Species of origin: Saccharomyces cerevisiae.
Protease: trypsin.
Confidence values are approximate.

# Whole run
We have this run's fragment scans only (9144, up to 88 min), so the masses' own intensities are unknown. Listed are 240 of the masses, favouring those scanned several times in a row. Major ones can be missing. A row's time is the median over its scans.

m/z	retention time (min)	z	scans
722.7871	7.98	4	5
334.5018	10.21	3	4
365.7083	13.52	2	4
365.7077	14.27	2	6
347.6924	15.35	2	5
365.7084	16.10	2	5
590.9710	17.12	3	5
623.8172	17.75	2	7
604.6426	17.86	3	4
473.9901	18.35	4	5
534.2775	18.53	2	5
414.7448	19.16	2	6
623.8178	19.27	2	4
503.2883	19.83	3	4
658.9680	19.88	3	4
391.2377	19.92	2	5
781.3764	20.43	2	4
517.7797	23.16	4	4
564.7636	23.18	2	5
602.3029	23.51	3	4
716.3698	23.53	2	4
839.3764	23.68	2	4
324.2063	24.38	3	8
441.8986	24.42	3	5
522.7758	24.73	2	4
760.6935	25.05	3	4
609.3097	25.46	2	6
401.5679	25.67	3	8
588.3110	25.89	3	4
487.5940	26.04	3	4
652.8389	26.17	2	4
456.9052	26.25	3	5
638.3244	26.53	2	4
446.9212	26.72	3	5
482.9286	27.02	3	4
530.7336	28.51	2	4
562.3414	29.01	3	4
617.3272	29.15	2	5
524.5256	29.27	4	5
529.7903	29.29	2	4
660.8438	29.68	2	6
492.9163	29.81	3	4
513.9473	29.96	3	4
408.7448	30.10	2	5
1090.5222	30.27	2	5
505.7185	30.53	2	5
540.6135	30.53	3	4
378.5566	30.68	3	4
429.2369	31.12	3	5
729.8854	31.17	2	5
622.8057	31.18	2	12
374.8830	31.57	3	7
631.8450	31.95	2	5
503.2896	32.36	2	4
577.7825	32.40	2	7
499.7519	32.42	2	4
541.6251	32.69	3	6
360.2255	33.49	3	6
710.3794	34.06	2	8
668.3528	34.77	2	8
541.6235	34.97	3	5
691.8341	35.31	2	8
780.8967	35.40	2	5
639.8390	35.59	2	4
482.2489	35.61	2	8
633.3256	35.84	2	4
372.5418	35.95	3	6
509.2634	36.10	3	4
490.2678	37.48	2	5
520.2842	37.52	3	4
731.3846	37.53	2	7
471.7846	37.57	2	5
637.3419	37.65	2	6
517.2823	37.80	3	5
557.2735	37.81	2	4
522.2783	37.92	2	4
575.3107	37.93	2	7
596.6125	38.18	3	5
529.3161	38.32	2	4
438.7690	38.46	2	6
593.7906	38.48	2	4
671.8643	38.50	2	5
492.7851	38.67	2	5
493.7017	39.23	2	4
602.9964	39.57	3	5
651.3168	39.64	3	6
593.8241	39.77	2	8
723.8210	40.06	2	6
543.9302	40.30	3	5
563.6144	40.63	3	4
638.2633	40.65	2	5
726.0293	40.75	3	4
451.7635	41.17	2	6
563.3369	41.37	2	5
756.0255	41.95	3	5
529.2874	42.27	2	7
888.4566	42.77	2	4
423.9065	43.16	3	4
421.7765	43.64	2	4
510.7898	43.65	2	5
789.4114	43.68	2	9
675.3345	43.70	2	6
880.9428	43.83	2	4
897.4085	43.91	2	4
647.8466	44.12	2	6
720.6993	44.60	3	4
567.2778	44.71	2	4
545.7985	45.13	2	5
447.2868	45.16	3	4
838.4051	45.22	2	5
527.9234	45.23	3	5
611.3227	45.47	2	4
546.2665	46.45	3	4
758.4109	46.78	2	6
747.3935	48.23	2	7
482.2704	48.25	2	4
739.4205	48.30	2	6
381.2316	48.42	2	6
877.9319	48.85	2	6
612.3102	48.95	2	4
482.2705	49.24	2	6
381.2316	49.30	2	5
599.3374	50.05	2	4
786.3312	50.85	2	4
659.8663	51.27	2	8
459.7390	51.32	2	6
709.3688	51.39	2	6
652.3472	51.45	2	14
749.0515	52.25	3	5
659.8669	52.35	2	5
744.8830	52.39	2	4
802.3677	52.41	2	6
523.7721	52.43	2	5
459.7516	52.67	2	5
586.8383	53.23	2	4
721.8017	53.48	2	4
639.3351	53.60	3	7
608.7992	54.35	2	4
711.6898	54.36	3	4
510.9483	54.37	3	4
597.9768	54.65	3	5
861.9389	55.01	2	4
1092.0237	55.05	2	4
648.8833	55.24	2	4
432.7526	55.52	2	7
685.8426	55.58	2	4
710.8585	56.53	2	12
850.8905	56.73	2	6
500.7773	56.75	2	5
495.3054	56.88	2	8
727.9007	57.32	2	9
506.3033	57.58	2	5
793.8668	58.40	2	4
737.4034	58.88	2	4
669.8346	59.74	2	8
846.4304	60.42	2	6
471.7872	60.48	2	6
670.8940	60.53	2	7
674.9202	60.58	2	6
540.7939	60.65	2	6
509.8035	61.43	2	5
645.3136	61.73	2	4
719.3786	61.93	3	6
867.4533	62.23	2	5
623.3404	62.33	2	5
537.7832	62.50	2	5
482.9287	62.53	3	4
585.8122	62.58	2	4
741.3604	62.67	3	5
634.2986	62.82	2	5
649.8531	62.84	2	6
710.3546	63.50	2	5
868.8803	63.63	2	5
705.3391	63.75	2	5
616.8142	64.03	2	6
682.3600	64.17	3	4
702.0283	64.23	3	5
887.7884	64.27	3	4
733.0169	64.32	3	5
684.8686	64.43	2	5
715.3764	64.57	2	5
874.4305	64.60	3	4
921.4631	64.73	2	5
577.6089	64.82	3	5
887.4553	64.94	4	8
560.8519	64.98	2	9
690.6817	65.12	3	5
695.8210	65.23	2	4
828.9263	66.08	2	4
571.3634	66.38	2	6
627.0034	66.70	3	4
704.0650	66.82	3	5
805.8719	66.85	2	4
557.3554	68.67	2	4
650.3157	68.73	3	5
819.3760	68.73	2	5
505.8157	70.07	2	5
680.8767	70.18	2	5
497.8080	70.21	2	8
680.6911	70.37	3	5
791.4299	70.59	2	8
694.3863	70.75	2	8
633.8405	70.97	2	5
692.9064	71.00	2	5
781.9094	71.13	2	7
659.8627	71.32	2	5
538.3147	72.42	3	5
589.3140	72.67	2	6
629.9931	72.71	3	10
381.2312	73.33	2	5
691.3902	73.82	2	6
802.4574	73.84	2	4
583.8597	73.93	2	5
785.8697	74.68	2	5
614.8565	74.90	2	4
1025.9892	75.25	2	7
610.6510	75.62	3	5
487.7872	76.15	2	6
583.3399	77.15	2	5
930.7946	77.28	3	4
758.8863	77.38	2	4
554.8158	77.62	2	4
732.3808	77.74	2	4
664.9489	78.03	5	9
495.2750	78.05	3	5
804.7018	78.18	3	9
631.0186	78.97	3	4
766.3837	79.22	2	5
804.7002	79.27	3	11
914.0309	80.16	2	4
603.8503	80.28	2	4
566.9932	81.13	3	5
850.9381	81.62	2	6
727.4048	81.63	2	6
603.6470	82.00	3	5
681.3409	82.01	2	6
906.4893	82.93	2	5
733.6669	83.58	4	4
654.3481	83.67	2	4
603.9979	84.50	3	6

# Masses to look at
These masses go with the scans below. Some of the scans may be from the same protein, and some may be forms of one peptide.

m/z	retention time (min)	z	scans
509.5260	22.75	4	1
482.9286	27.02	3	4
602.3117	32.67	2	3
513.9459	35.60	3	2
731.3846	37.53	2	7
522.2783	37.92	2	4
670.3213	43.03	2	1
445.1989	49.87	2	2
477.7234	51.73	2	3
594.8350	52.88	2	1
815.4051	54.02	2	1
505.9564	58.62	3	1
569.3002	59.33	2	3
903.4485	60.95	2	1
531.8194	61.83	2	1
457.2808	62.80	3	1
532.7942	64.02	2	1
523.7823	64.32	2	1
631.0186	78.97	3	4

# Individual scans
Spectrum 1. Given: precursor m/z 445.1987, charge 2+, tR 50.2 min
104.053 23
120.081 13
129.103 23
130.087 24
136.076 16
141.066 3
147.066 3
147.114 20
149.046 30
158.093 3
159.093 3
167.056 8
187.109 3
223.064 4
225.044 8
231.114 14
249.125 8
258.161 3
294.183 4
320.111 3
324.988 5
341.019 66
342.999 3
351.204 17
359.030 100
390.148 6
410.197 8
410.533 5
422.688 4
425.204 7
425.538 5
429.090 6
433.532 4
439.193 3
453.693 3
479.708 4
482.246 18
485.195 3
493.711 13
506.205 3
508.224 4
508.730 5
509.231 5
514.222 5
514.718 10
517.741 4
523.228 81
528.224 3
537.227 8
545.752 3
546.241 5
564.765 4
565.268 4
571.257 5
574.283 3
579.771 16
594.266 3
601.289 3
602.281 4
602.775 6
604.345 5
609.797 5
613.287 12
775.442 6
Ranking:
- EFMMGFK (fairly confident, 90%)
Assignments:
  147.114 y1
  294.183 y2
  351.204 y3
  482.246 y4
  613.287 y5
  129.103 y1-H2O
  130.087 y1-NH3
  390.148 b3-H2O
  249.125 a2
  320.111 internal MMG
  104.053 Imm-M
  120.081 Imm-F

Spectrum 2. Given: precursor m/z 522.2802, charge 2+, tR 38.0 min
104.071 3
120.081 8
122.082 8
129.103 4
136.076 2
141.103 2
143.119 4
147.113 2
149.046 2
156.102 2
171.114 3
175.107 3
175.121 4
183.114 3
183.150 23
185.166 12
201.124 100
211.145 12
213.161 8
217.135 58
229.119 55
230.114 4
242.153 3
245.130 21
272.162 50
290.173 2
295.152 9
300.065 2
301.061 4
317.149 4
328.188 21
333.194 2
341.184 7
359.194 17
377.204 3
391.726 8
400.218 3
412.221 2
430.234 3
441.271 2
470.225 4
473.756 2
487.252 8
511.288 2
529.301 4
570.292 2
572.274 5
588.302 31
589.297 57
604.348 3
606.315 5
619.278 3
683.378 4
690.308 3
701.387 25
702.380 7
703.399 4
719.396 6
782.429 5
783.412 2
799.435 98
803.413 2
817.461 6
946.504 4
Ranking:
- PFPLPSTER (confident, 98%)
Assignments:
  175.121 y1
  589.297 y5
  295.152 y5++
  702.380 y6
  799.435 y7
  400.218 y7++
  946.504 y8
  473.756 y8++
  245.130 b2
  572.274 y5-NH3
  217.135 a2
  120.081 Imm-F

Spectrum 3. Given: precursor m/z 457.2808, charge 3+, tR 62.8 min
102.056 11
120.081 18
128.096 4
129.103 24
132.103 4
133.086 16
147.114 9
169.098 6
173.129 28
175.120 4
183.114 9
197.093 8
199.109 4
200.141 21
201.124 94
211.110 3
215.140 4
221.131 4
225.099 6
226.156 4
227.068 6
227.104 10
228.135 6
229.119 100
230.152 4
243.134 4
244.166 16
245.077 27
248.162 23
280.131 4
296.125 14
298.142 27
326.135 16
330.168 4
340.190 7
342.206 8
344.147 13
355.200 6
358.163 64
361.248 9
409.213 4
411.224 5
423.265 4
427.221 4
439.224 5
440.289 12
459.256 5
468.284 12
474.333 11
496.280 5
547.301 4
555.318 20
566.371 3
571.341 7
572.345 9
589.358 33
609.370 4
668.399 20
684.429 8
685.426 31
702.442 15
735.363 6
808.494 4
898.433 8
Ranking:
- SIKPEIIDLLTK (confident, 99%)
Assignments:
  147.114 y1
  248.162 y2
  361.248 y3
  474.333 y4
  589.358 y5
  702.442 y6
  201.124 b2
  555.318 b5
  668.399 b6
  129.103 y1-H2O
  230.152 y2-H2O
  571.341 y5-H2O
  684.429 y6-H2O
  685.426 y6-NH3
  183.114 b2-H2O
  173.129 a2
  340.190 internal PEI
  342.206 internal IID
  355.200 internal KPE
  468.284 internal IKPE
  102.056 Imm-E

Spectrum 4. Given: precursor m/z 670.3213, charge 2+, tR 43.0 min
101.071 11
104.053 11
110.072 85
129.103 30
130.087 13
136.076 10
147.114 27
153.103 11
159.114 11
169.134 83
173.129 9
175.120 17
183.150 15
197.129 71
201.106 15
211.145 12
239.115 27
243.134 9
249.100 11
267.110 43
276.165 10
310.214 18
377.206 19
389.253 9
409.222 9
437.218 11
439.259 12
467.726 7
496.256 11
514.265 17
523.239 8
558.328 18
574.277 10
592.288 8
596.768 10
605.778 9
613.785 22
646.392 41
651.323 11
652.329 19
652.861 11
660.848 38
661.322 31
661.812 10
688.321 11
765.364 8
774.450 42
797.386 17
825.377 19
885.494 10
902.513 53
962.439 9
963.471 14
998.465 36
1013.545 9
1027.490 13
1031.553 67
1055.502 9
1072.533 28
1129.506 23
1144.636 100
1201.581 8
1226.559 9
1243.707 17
Ranking:
- LPMSNYEQMVK (confident, 99%)
Assignments:
  147.114 y1
  797.386 y6
  998.465 y8
  1129.506 y9
  1226.559 y10
  613.785 y10++
  211.145 b2
  129.103 y1-H2O
  130.087 y1-NH3
  688.321 b6-H2O
  183.150 a2
  661.322 precursor-H2O++
  661.812 precursor-NH3++
  101.071 Imm-Q
  104.053 Imm-M
  136.076 Imm-Y

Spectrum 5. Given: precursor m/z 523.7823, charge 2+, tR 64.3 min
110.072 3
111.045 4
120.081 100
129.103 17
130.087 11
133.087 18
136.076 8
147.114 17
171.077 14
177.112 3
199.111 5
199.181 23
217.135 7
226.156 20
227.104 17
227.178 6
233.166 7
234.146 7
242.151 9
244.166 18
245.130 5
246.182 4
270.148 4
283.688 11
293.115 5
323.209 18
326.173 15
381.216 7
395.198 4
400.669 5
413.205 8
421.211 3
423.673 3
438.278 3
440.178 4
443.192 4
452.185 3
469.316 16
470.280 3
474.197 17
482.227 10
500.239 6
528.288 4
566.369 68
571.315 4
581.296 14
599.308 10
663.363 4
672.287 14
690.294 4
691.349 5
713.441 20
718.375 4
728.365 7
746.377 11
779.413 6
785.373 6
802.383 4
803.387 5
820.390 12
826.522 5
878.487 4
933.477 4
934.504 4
Ranking:
- LLEYFFSK (confident, 99%)
Assignments:
  147.114 y1
  234.146 y2
  381.216 y3
  528.288 y4
  691.349 y5
  820.390 y6
  933.477 y7
  227.178 b2
  129.103 y1-H2O
  130.087 y1-NH3
  802.383 y6-H2O
  199.181 a2
  120.081 Imm-F
  136.076 Imm-Y

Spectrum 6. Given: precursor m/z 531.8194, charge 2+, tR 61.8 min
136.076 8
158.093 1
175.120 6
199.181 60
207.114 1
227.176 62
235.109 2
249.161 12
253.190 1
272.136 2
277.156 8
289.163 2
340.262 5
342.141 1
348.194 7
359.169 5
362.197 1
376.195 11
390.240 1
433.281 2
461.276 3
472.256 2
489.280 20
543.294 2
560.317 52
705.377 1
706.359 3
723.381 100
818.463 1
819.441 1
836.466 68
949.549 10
Ranking:
- ILIRQLER + a sodium ion in place of a proton (+21.982 Da) (site open) (leaning, 75%)
- anything else (doubtful, 25%)
Assignments:
  175.120 y1
  723.381 y5
  362.197 y5++
  836.466 y6
  949.549 y7
  227.176 b2
  340.262 b3
  158.093 y1-NH3
  705.377 y5-H2O
  706.359 y5-NH3
  818.463 y6-H2O
  819.441 y6-NH3
  199.181 a2

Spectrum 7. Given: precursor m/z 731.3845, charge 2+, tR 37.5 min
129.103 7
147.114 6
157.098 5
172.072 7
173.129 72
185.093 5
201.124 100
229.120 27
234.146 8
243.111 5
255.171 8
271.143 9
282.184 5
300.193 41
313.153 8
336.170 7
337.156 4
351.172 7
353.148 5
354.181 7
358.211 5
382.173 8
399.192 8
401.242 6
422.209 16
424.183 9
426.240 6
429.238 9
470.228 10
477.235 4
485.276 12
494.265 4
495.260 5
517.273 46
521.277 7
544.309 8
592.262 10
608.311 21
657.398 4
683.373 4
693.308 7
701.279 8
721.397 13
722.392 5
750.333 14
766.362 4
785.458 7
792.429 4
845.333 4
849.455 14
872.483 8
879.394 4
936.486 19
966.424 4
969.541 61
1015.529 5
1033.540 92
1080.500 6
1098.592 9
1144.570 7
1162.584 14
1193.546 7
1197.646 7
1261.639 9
Ranking:
- SIVEPSGALSVAGM(+15.99)K (confident, 99%)
Assignments:
  147.114 y1
  351.172 y3
  422.209 y4
  521.277 y5
  608.311 y6
  721.397 y7
  792.429 y8
  849.455 y9
  936.486 y10
  1033.540 y11
  517.273 y11++
  1162.584 y12
  201.124 b2
  300.193 b3
  429.238 b4
  129.103 y1-H2O
  358.211 y4-CH4SO
  544.309 y6-CH4SO
  657.398 y7-CH4SO
  785.458 y9-CH4SO
  872.483 y10-CH4SO
  969.541 y11-CH4SO
  1015.529 y11-H2O
  485.276 y11-CH4SO++
  1144.570 y12-H2O
  1197.646 y13-CH4SO
  282.184 b3-H2O
  173.129 a2
  401.242 a4
  157.098 internal PS-CO
  185.093 internal PS
  229.120 internal VE
  313.153 internal PSGA
  426.240 internal PSGAL

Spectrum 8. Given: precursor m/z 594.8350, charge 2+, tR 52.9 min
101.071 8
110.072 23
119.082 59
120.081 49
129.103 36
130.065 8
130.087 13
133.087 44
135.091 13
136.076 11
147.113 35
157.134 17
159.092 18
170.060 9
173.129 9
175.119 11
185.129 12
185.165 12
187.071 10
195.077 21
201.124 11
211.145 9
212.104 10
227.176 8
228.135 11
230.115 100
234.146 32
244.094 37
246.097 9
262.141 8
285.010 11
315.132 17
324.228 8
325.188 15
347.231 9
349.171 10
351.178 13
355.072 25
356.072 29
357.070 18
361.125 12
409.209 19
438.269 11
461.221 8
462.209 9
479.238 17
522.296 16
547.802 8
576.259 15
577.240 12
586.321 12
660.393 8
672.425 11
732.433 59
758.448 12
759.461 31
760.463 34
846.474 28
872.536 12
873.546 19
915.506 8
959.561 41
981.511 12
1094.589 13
Ranking:
- TQINPLLFDK (confident, 99%)
Assignments:
  147.113 y1
  262.141 y2
  409.209 y3
  522.296 y4
  732.433 y6
  846.474 y7
  959.561 y8
  230.115 b2
  129.103 y1-H2O
  130.087 y1-NH3
  212.104 b2-H2O
  325.188 b3-H2O
  586.321 precursor-NH3++
  324.228 internal PLL
  101.071 Imm-Q
  120.081 Imm-F

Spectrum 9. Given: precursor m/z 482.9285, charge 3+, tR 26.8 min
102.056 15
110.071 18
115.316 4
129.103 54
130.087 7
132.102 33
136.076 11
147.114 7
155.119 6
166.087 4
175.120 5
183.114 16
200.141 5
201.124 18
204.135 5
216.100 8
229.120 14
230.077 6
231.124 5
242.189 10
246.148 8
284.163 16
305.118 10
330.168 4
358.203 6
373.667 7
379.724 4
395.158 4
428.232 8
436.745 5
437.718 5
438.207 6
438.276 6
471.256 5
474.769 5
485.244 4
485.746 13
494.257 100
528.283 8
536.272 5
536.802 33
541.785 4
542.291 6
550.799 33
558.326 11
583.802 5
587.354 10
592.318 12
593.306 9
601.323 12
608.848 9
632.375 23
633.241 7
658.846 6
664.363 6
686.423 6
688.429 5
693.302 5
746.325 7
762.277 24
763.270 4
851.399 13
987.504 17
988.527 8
Ranking: no reliable match

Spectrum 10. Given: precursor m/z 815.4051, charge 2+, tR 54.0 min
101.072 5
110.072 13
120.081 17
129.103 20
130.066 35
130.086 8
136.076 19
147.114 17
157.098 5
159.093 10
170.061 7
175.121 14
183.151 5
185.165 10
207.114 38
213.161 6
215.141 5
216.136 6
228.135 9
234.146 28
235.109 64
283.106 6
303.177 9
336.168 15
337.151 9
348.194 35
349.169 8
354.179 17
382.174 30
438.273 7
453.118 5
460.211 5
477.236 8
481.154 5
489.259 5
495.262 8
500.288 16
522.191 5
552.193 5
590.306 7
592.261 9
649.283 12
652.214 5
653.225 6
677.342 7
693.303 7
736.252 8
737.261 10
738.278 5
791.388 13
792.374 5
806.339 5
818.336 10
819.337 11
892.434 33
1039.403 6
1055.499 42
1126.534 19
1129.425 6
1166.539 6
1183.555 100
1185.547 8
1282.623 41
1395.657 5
Ranking:
- SFIVGAYTNSTWQR (confident, 99%)
Assignments:
  175.121 y1
  303.177 y2
  489.259 y3
  590.306 y4
  677.342 y5
  791.388 y6
  892.434 y7
  1055.499 y8
  1126.534 y9
  1183.555 y10
  1282.623 y11
  235.109 b2
  348.194 b3
  1166.539 y10-NH3
  207.114 a2
  129.103 internal VG-CO
  157.098 internal VG
  185.165 internal IV-CO
  213.161 internal IV
  228.135 internal VGA
  101.072 Imm-Q
  120.081 Imm-F
  136.076 Imm-Y
  159.093 Imm-W

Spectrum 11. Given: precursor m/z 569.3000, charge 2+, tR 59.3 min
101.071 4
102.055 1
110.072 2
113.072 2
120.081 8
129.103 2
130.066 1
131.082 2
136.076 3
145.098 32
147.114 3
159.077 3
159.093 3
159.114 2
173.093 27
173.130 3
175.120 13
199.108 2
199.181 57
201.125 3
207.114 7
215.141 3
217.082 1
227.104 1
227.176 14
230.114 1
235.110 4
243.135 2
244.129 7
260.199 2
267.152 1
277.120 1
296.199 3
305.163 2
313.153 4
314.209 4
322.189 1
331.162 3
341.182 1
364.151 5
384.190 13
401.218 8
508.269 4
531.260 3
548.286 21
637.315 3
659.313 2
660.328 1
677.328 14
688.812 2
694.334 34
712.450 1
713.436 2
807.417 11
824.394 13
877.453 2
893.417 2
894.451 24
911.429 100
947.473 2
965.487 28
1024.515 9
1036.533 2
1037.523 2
Ranking:
- IISFEFPER (confident, 99%)
Assignments:
  175.120 y1
  401.218 y3
  548.286 y4
  677.328 y5
  824.394 y6
  911.429 y7
  1024.515 y8
  227.176 b2
  314.209 b3
  384.190 y3-NH3
  531.260 y4-NH3
  659.313 y5-H2O
  893.417 y7-H2O
  296.199 b3-H2O
  199.181 a2
  173.130 internal IS-CO
  199.108 internal PE-CO
  201.125 internal IS
  207.114 internal SF-CO
  227.104 internal PE
  235.110 internal SF
  277.120 internal FE
  364.151 internal SFE
  102.055 Imm-E
  120.081 Imm-F

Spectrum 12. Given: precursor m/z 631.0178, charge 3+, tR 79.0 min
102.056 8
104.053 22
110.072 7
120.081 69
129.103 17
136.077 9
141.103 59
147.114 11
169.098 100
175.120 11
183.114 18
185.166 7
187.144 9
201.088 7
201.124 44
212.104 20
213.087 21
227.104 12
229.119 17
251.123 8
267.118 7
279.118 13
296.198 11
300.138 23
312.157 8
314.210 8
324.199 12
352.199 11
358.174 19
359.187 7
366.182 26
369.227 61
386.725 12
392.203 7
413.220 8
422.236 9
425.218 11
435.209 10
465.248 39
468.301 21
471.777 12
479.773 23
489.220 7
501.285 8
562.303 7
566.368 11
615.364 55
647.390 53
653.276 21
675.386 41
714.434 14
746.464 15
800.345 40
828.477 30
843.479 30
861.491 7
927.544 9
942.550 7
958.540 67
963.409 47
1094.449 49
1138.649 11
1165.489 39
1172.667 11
Ranking:
- EVFMLVTLPDVPGAFKK (fairly confident, 90%)
Assignments:
  147.114 y1
  647.390 y6
  324.199 y6++
  746.464 y7
  861.491 y8
  958.540 y9
  479.773 y9++
  1172.667 y11
  229.119 b2
  129.103 y1-H2O
  843.479 y8-H2O
  358.174 b3-H2O
  489.220 b4-H2O
  102.056 a1
  201.124 a2
  296.198 internal LVT-H2O
  312.157 internal PDV
  314.210 internal LVT
  392.203 internal FML
  501.285 internal PGAFK
  104.053 Imm-M
  120.081 Imm-F

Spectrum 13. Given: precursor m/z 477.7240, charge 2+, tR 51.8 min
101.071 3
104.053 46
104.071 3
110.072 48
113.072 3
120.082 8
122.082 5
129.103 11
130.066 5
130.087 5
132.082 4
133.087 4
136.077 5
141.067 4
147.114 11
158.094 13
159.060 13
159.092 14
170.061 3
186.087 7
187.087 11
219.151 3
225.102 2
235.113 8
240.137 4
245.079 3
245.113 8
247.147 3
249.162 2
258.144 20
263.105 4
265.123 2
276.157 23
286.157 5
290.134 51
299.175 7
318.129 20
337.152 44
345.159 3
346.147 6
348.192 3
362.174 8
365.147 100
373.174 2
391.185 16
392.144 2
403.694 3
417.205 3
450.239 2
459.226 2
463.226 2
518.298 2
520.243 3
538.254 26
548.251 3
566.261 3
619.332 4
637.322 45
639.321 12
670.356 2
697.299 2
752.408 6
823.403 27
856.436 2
Ranking:
- MWVFDEK (confident, 99%)
Assignments:
  147.114 y1
  276.157 y2
  391.185 y3
  538.254 y4
  637.322 y5
  823.403 y6
  318.129 b2
  129.103 y1-H2O
  130.087 y1-NH3
  258.144 y2-H2O
  373.174 y3-H2O
  520.243 y4-H2O
  403.694 y6-NH3++
  290.134 a2
  219.151 internal VF-CO
  245.079 internal DE
  247.147 internal VF
  263.105 internal FD
  286.157 internal WV
  362.174 internal VFD
  548.251 internal WVFD
  104.053 Imm-M
  120.082 Imm-F
  159.092 Imm-W

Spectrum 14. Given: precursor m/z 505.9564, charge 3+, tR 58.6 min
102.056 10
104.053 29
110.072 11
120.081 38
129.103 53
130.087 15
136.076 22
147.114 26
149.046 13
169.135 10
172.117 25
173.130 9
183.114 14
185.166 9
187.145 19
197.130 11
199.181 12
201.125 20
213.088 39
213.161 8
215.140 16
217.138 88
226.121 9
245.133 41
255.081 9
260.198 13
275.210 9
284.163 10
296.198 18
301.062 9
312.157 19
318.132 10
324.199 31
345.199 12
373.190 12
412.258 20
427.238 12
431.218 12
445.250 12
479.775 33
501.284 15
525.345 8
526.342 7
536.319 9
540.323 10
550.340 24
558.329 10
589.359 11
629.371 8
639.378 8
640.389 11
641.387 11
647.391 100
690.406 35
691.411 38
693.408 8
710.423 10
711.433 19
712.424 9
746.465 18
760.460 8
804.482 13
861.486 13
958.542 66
Compared with scan 12, the neutral mass is about 375.18 Da lighter. The peaks in common include scan 12's y1, y6, y6++, y7, y8, y9 and y9++.
Ranking:
- MLVTLPDVPGAFKK (confident, 99%)
Assignments:
  147.114 y1
  275.210 y2
  550.340 y5
  647.391 y6
  324.199 y6++
  746.465 y7
  861.486 y8
  958.542 y9
  479.775 y9++
  536.319 y10++
  245.133 b2
  445.250 b4
  558.329 b5
  129.103 y1-H2O
  130.087 y1-NH3
  427.238 b4-H2O
  540.323 b5-H2O
  217.138 a2
  169.135 internal VP-CO
  173.130 internal VT-CO
  183.114 internal VT-H2O
  185.166 internal LV-CO
  187.145 internal TL-CO
  197.130 internal VP
  201.125 internal VT
  213.088 internal PD
  213.161 internal LV
  215.140 internal TL
  226.121 internal PGA
  312.157 internal PDV
  373.190 internal PGAF
  501.284 internal PGAFK
  104.053 Imm-M
  120.081 Imm-F

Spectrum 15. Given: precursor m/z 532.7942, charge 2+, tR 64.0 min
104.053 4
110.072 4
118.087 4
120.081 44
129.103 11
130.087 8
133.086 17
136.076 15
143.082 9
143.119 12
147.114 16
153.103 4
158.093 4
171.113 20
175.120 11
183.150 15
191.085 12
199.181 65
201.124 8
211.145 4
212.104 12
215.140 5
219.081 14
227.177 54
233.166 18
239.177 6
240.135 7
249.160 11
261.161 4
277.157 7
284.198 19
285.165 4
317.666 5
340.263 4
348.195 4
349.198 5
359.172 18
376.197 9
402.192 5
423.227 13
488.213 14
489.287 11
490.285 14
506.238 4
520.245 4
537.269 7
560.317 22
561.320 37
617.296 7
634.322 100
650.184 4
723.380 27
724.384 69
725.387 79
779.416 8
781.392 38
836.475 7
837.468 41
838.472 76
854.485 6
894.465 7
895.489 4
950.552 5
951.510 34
Ranking:
- LGLFPNFEK (confident, 99%)
Assignments:
  147.114 y1
  423.227 y3
  537.269 y4
  634.322 y5
  317.666 y5++
  781.392 y6
  171.113 b2
  284.198 b3
  129.103 y1-H2O
  130.087 y1-NH3
  520.245 y4-NH3
  617.296 y5-NH3
  153.103 b2-H2O
  143.119 a2
  359.172 internal FPN
  488.213 internal PNFE
  120.081 Imm-F

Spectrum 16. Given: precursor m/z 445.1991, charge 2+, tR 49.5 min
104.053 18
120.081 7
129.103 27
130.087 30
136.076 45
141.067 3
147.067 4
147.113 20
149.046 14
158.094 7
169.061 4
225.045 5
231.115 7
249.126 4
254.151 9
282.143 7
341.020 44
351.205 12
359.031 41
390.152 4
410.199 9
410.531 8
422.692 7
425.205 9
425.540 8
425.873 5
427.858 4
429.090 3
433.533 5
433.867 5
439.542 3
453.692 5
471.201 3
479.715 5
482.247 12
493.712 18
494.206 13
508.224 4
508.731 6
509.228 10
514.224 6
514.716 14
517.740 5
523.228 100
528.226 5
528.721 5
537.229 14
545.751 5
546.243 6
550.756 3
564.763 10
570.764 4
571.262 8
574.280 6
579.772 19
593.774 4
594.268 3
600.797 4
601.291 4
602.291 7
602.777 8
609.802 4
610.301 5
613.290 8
Same precursor as scan 1. Recurring here: that scan's y1, y3, y4 and y5.
Ranking:
- EFMMGFK (confident, 99%)
Assignments:
  147.113 y1
  351.205 y3
  482.247 y4
  613.290 y5
  129.103 y1-H2O
  130.087 y1-NH3
  390.152 b3-H2O
  249.126 a2
  104.053 Imm-M
  120.081 Imm-F

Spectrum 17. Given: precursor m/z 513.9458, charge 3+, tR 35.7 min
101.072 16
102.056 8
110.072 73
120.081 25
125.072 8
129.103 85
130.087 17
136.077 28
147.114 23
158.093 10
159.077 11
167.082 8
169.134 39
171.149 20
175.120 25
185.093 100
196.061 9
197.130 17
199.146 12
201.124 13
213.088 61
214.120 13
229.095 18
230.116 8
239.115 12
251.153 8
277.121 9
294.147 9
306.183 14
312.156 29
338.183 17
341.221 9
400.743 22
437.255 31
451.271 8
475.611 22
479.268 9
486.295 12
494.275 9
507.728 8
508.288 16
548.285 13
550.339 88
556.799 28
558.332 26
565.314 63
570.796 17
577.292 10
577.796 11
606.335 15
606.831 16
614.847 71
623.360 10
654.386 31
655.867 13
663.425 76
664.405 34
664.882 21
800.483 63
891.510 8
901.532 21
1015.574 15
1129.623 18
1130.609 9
Ranking:
- DPVVNNTHIIVYR (confident, 99%)
Assignments:
  175.120 y1
  338.183 y2
  437.255 y3
  550.339 y4
  663.425 y5
  800.483 y6
  400.743 y6++
  901.532 y7
  451.271 y7++
  1015.574 y8
  508.288 y8++
  1129.623 y9
  565.314 y9++
  614.847 y10++
  475.611 y12+++
  213.088 b2
  312.156 b3
  158.093 y1-NH3
  556.799 y9-NH3++
  606.335 y10-NH3++
  655.867 y11-NH3++
  294.147 b3-H2O
  185.093 a2
  169.134 internal PV-CO
  171.149 internal VV-CO
  197.130 internal PV
  199.146 internal VV
  214.120 internal VN
  229.095 internal NN
  239.115 internal TH
  251.153 internal HI
  110.072 Imm-H
  136.077 Imm-Y
  606.831 y10-NH3++ isotope

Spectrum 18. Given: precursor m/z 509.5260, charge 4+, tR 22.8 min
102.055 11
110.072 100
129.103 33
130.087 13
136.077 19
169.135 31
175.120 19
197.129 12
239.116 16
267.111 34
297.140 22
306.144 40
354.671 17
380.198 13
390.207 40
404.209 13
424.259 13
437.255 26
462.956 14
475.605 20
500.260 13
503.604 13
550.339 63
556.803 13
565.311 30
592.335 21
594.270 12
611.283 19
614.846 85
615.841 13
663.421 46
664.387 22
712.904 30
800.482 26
Relative to scan 17, the neutral mass is about 495.26 Da heavier. The peaks in common include that scan's y1, y3, y4, y5, y6, y9++, y10++ and y12+++.
Ranking:
- HETKDPVVNNTHIIVYR (confident, 99%)
Assignments:
  175.120 y1
  437.255 y3
  550.339 y4
  663.421 y5
  800.482 y6
  565.311 y9++
  614.846 y10++
  664.387 y11++
  712.904 y12++
  475.605 y12+++
  267.111 b2
  611.283 b5
  306.144 b5++
  354.671 b6++
  404.209 b7++
  556.803 y9-NH3++
  297.140 b5-H2O++
  239.116 a2
  169.135 internal PV-CO
  197.129 internal PV
  102.055 Imm-E
  110.072 Imm-H
  136.077 Imm-Y

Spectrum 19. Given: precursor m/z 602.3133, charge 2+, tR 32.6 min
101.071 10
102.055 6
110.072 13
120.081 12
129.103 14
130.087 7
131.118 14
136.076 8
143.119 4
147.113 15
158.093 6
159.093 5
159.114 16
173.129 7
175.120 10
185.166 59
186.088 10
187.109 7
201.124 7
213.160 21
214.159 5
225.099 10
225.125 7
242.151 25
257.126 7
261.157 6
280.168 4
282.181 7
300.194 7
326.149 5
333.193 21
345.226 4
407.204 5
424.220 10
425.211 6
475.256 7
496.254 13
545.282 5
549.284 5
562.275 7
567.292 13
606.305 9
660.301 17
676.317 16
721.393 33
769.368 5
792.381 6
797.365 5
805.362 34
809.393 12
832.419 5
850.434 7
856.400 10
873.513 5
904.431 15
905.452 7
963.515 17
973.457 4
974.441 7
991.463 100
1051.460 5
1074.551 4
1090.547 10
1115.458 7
Ranking:
- LVSVENSWNR (fairly confident, 90%)
Assignments:
  175.120 y1
  562.275 y4
  676.317 y5
  805.362 y6
  904.431 y7
  991.463 y8
  213.160 b2
  300.194 b3
  158.093 y1-NH3
  973.457 y8-H2O
  974.441 y8-NH3
  282.181 b3-H2O
  185.166 a2
  102.055 Imm-E
  159.093 Imm-W

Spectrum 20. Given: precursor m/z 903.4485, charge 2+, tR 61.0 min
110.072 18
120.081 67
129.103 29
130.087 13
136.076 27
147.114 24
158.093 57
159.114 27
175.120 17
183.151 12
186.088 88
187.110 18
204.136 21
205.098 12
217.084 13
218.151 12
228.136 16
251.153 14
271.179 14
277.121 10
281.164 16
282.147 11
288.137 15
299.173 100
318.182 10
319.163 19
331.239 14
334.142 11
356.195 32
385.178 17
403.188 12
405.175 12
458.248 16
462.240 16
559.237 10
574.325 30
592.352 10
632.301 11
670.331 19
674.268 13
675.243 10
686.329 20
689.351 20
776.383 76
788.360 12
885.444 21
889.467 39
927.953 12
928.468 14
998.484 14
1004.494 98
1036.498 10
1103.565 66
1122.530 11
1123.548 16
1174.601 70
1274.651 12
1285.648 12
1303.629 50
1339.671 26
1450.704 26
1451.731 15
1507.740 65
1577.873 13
Ranking:
- NALGFEAVDISDNELAK (confident, 99%)
Assignments:
  147.114 y1
  218.151 y2
  331.239 y3
  574.325 y5
  689.351 y6
  776.383 y7
  889.467 y8
  1004.494 y9
  1103.565 y10
  1174.601 y11
  1450.704 y13
  1507.740 y14
  186.088 b2
  299.173 b3
  356.195 b4
  129.103 y1-H2O
  130.087 y1-NH3
  281.164 b3-H2O
  282.147 b3-NH3
  158.093 a2
  271.179 a3
  205.098 internal GF
  277.121 internal FE
  318.182 internal LGF
  334.142 internal GFE
  120.081 Imm-F

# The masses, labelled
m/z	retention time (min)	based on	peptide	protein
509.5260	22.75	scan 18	HETKDPVVNNTHIIVYR	PHO86
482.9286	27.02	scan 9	unknown	-
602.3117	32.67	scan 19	LVSVENSWNR	MRPS35
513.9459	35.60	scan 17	DPVVNNTHIIVYR	PHO86
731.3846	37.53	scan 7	SIVEPSGALSVAGM(+15.99)K	ILV1
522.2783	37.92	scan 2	PFPLPSTER	ADY2
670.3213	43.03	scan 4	LPMSNYEQMVK	YGR266W
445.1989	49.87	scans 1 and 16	EFMMGFK	MRP21
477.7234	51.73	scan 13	MWVFDEK	GPD2
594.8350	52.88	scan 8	TQINPLLFDK	PEX1
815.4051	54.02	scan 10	SFIVGAYTNSTWQR	MSC7
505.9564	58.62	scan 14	MLVTLPDVPGAFKK	ILV1
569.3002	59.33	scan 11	IISFEFPER	ILV1
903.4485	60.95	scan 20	NALGFEAVDISDNELAK	ILV1
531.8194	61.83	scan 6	ILIRQLER and a sodium ion in place of a proton (+21.982 Da), position not fixed by the fragments (uncertain)	CYR1, if the peptide is right
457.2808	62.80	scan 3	SIKPEIIDLLTK	NFU1
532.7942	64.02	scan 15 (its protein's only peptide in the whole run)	LGLFPNFEK	HMX1 (rests on one peptide)
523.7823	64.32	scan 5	LLEYFFSK	PEX1
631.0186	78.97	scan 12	EVFMLVTLPDVPGAFKK	ILV1

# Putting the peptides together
- Scans 5 and 8: 2 peptides of Peroxisomal ATPase PEX1 (PEX1, P24004). These scans cover residues 582-591 and 611-618 of its 1043 residues.
- Scans 7, 11, 12, 14 and 20: 5 peptides of Threonine dehydratase, mitochondrial (ILV1, P00927). These scans cover residues 333-347, 392-408, 462-478 and 496-504 of its 576 residues.
- Scans 17 and 18: 2 peptides of Inorganic phosphate transporter PHO86 (PHO86, P46956). These scans cover residues 172-188 of its 311 residues.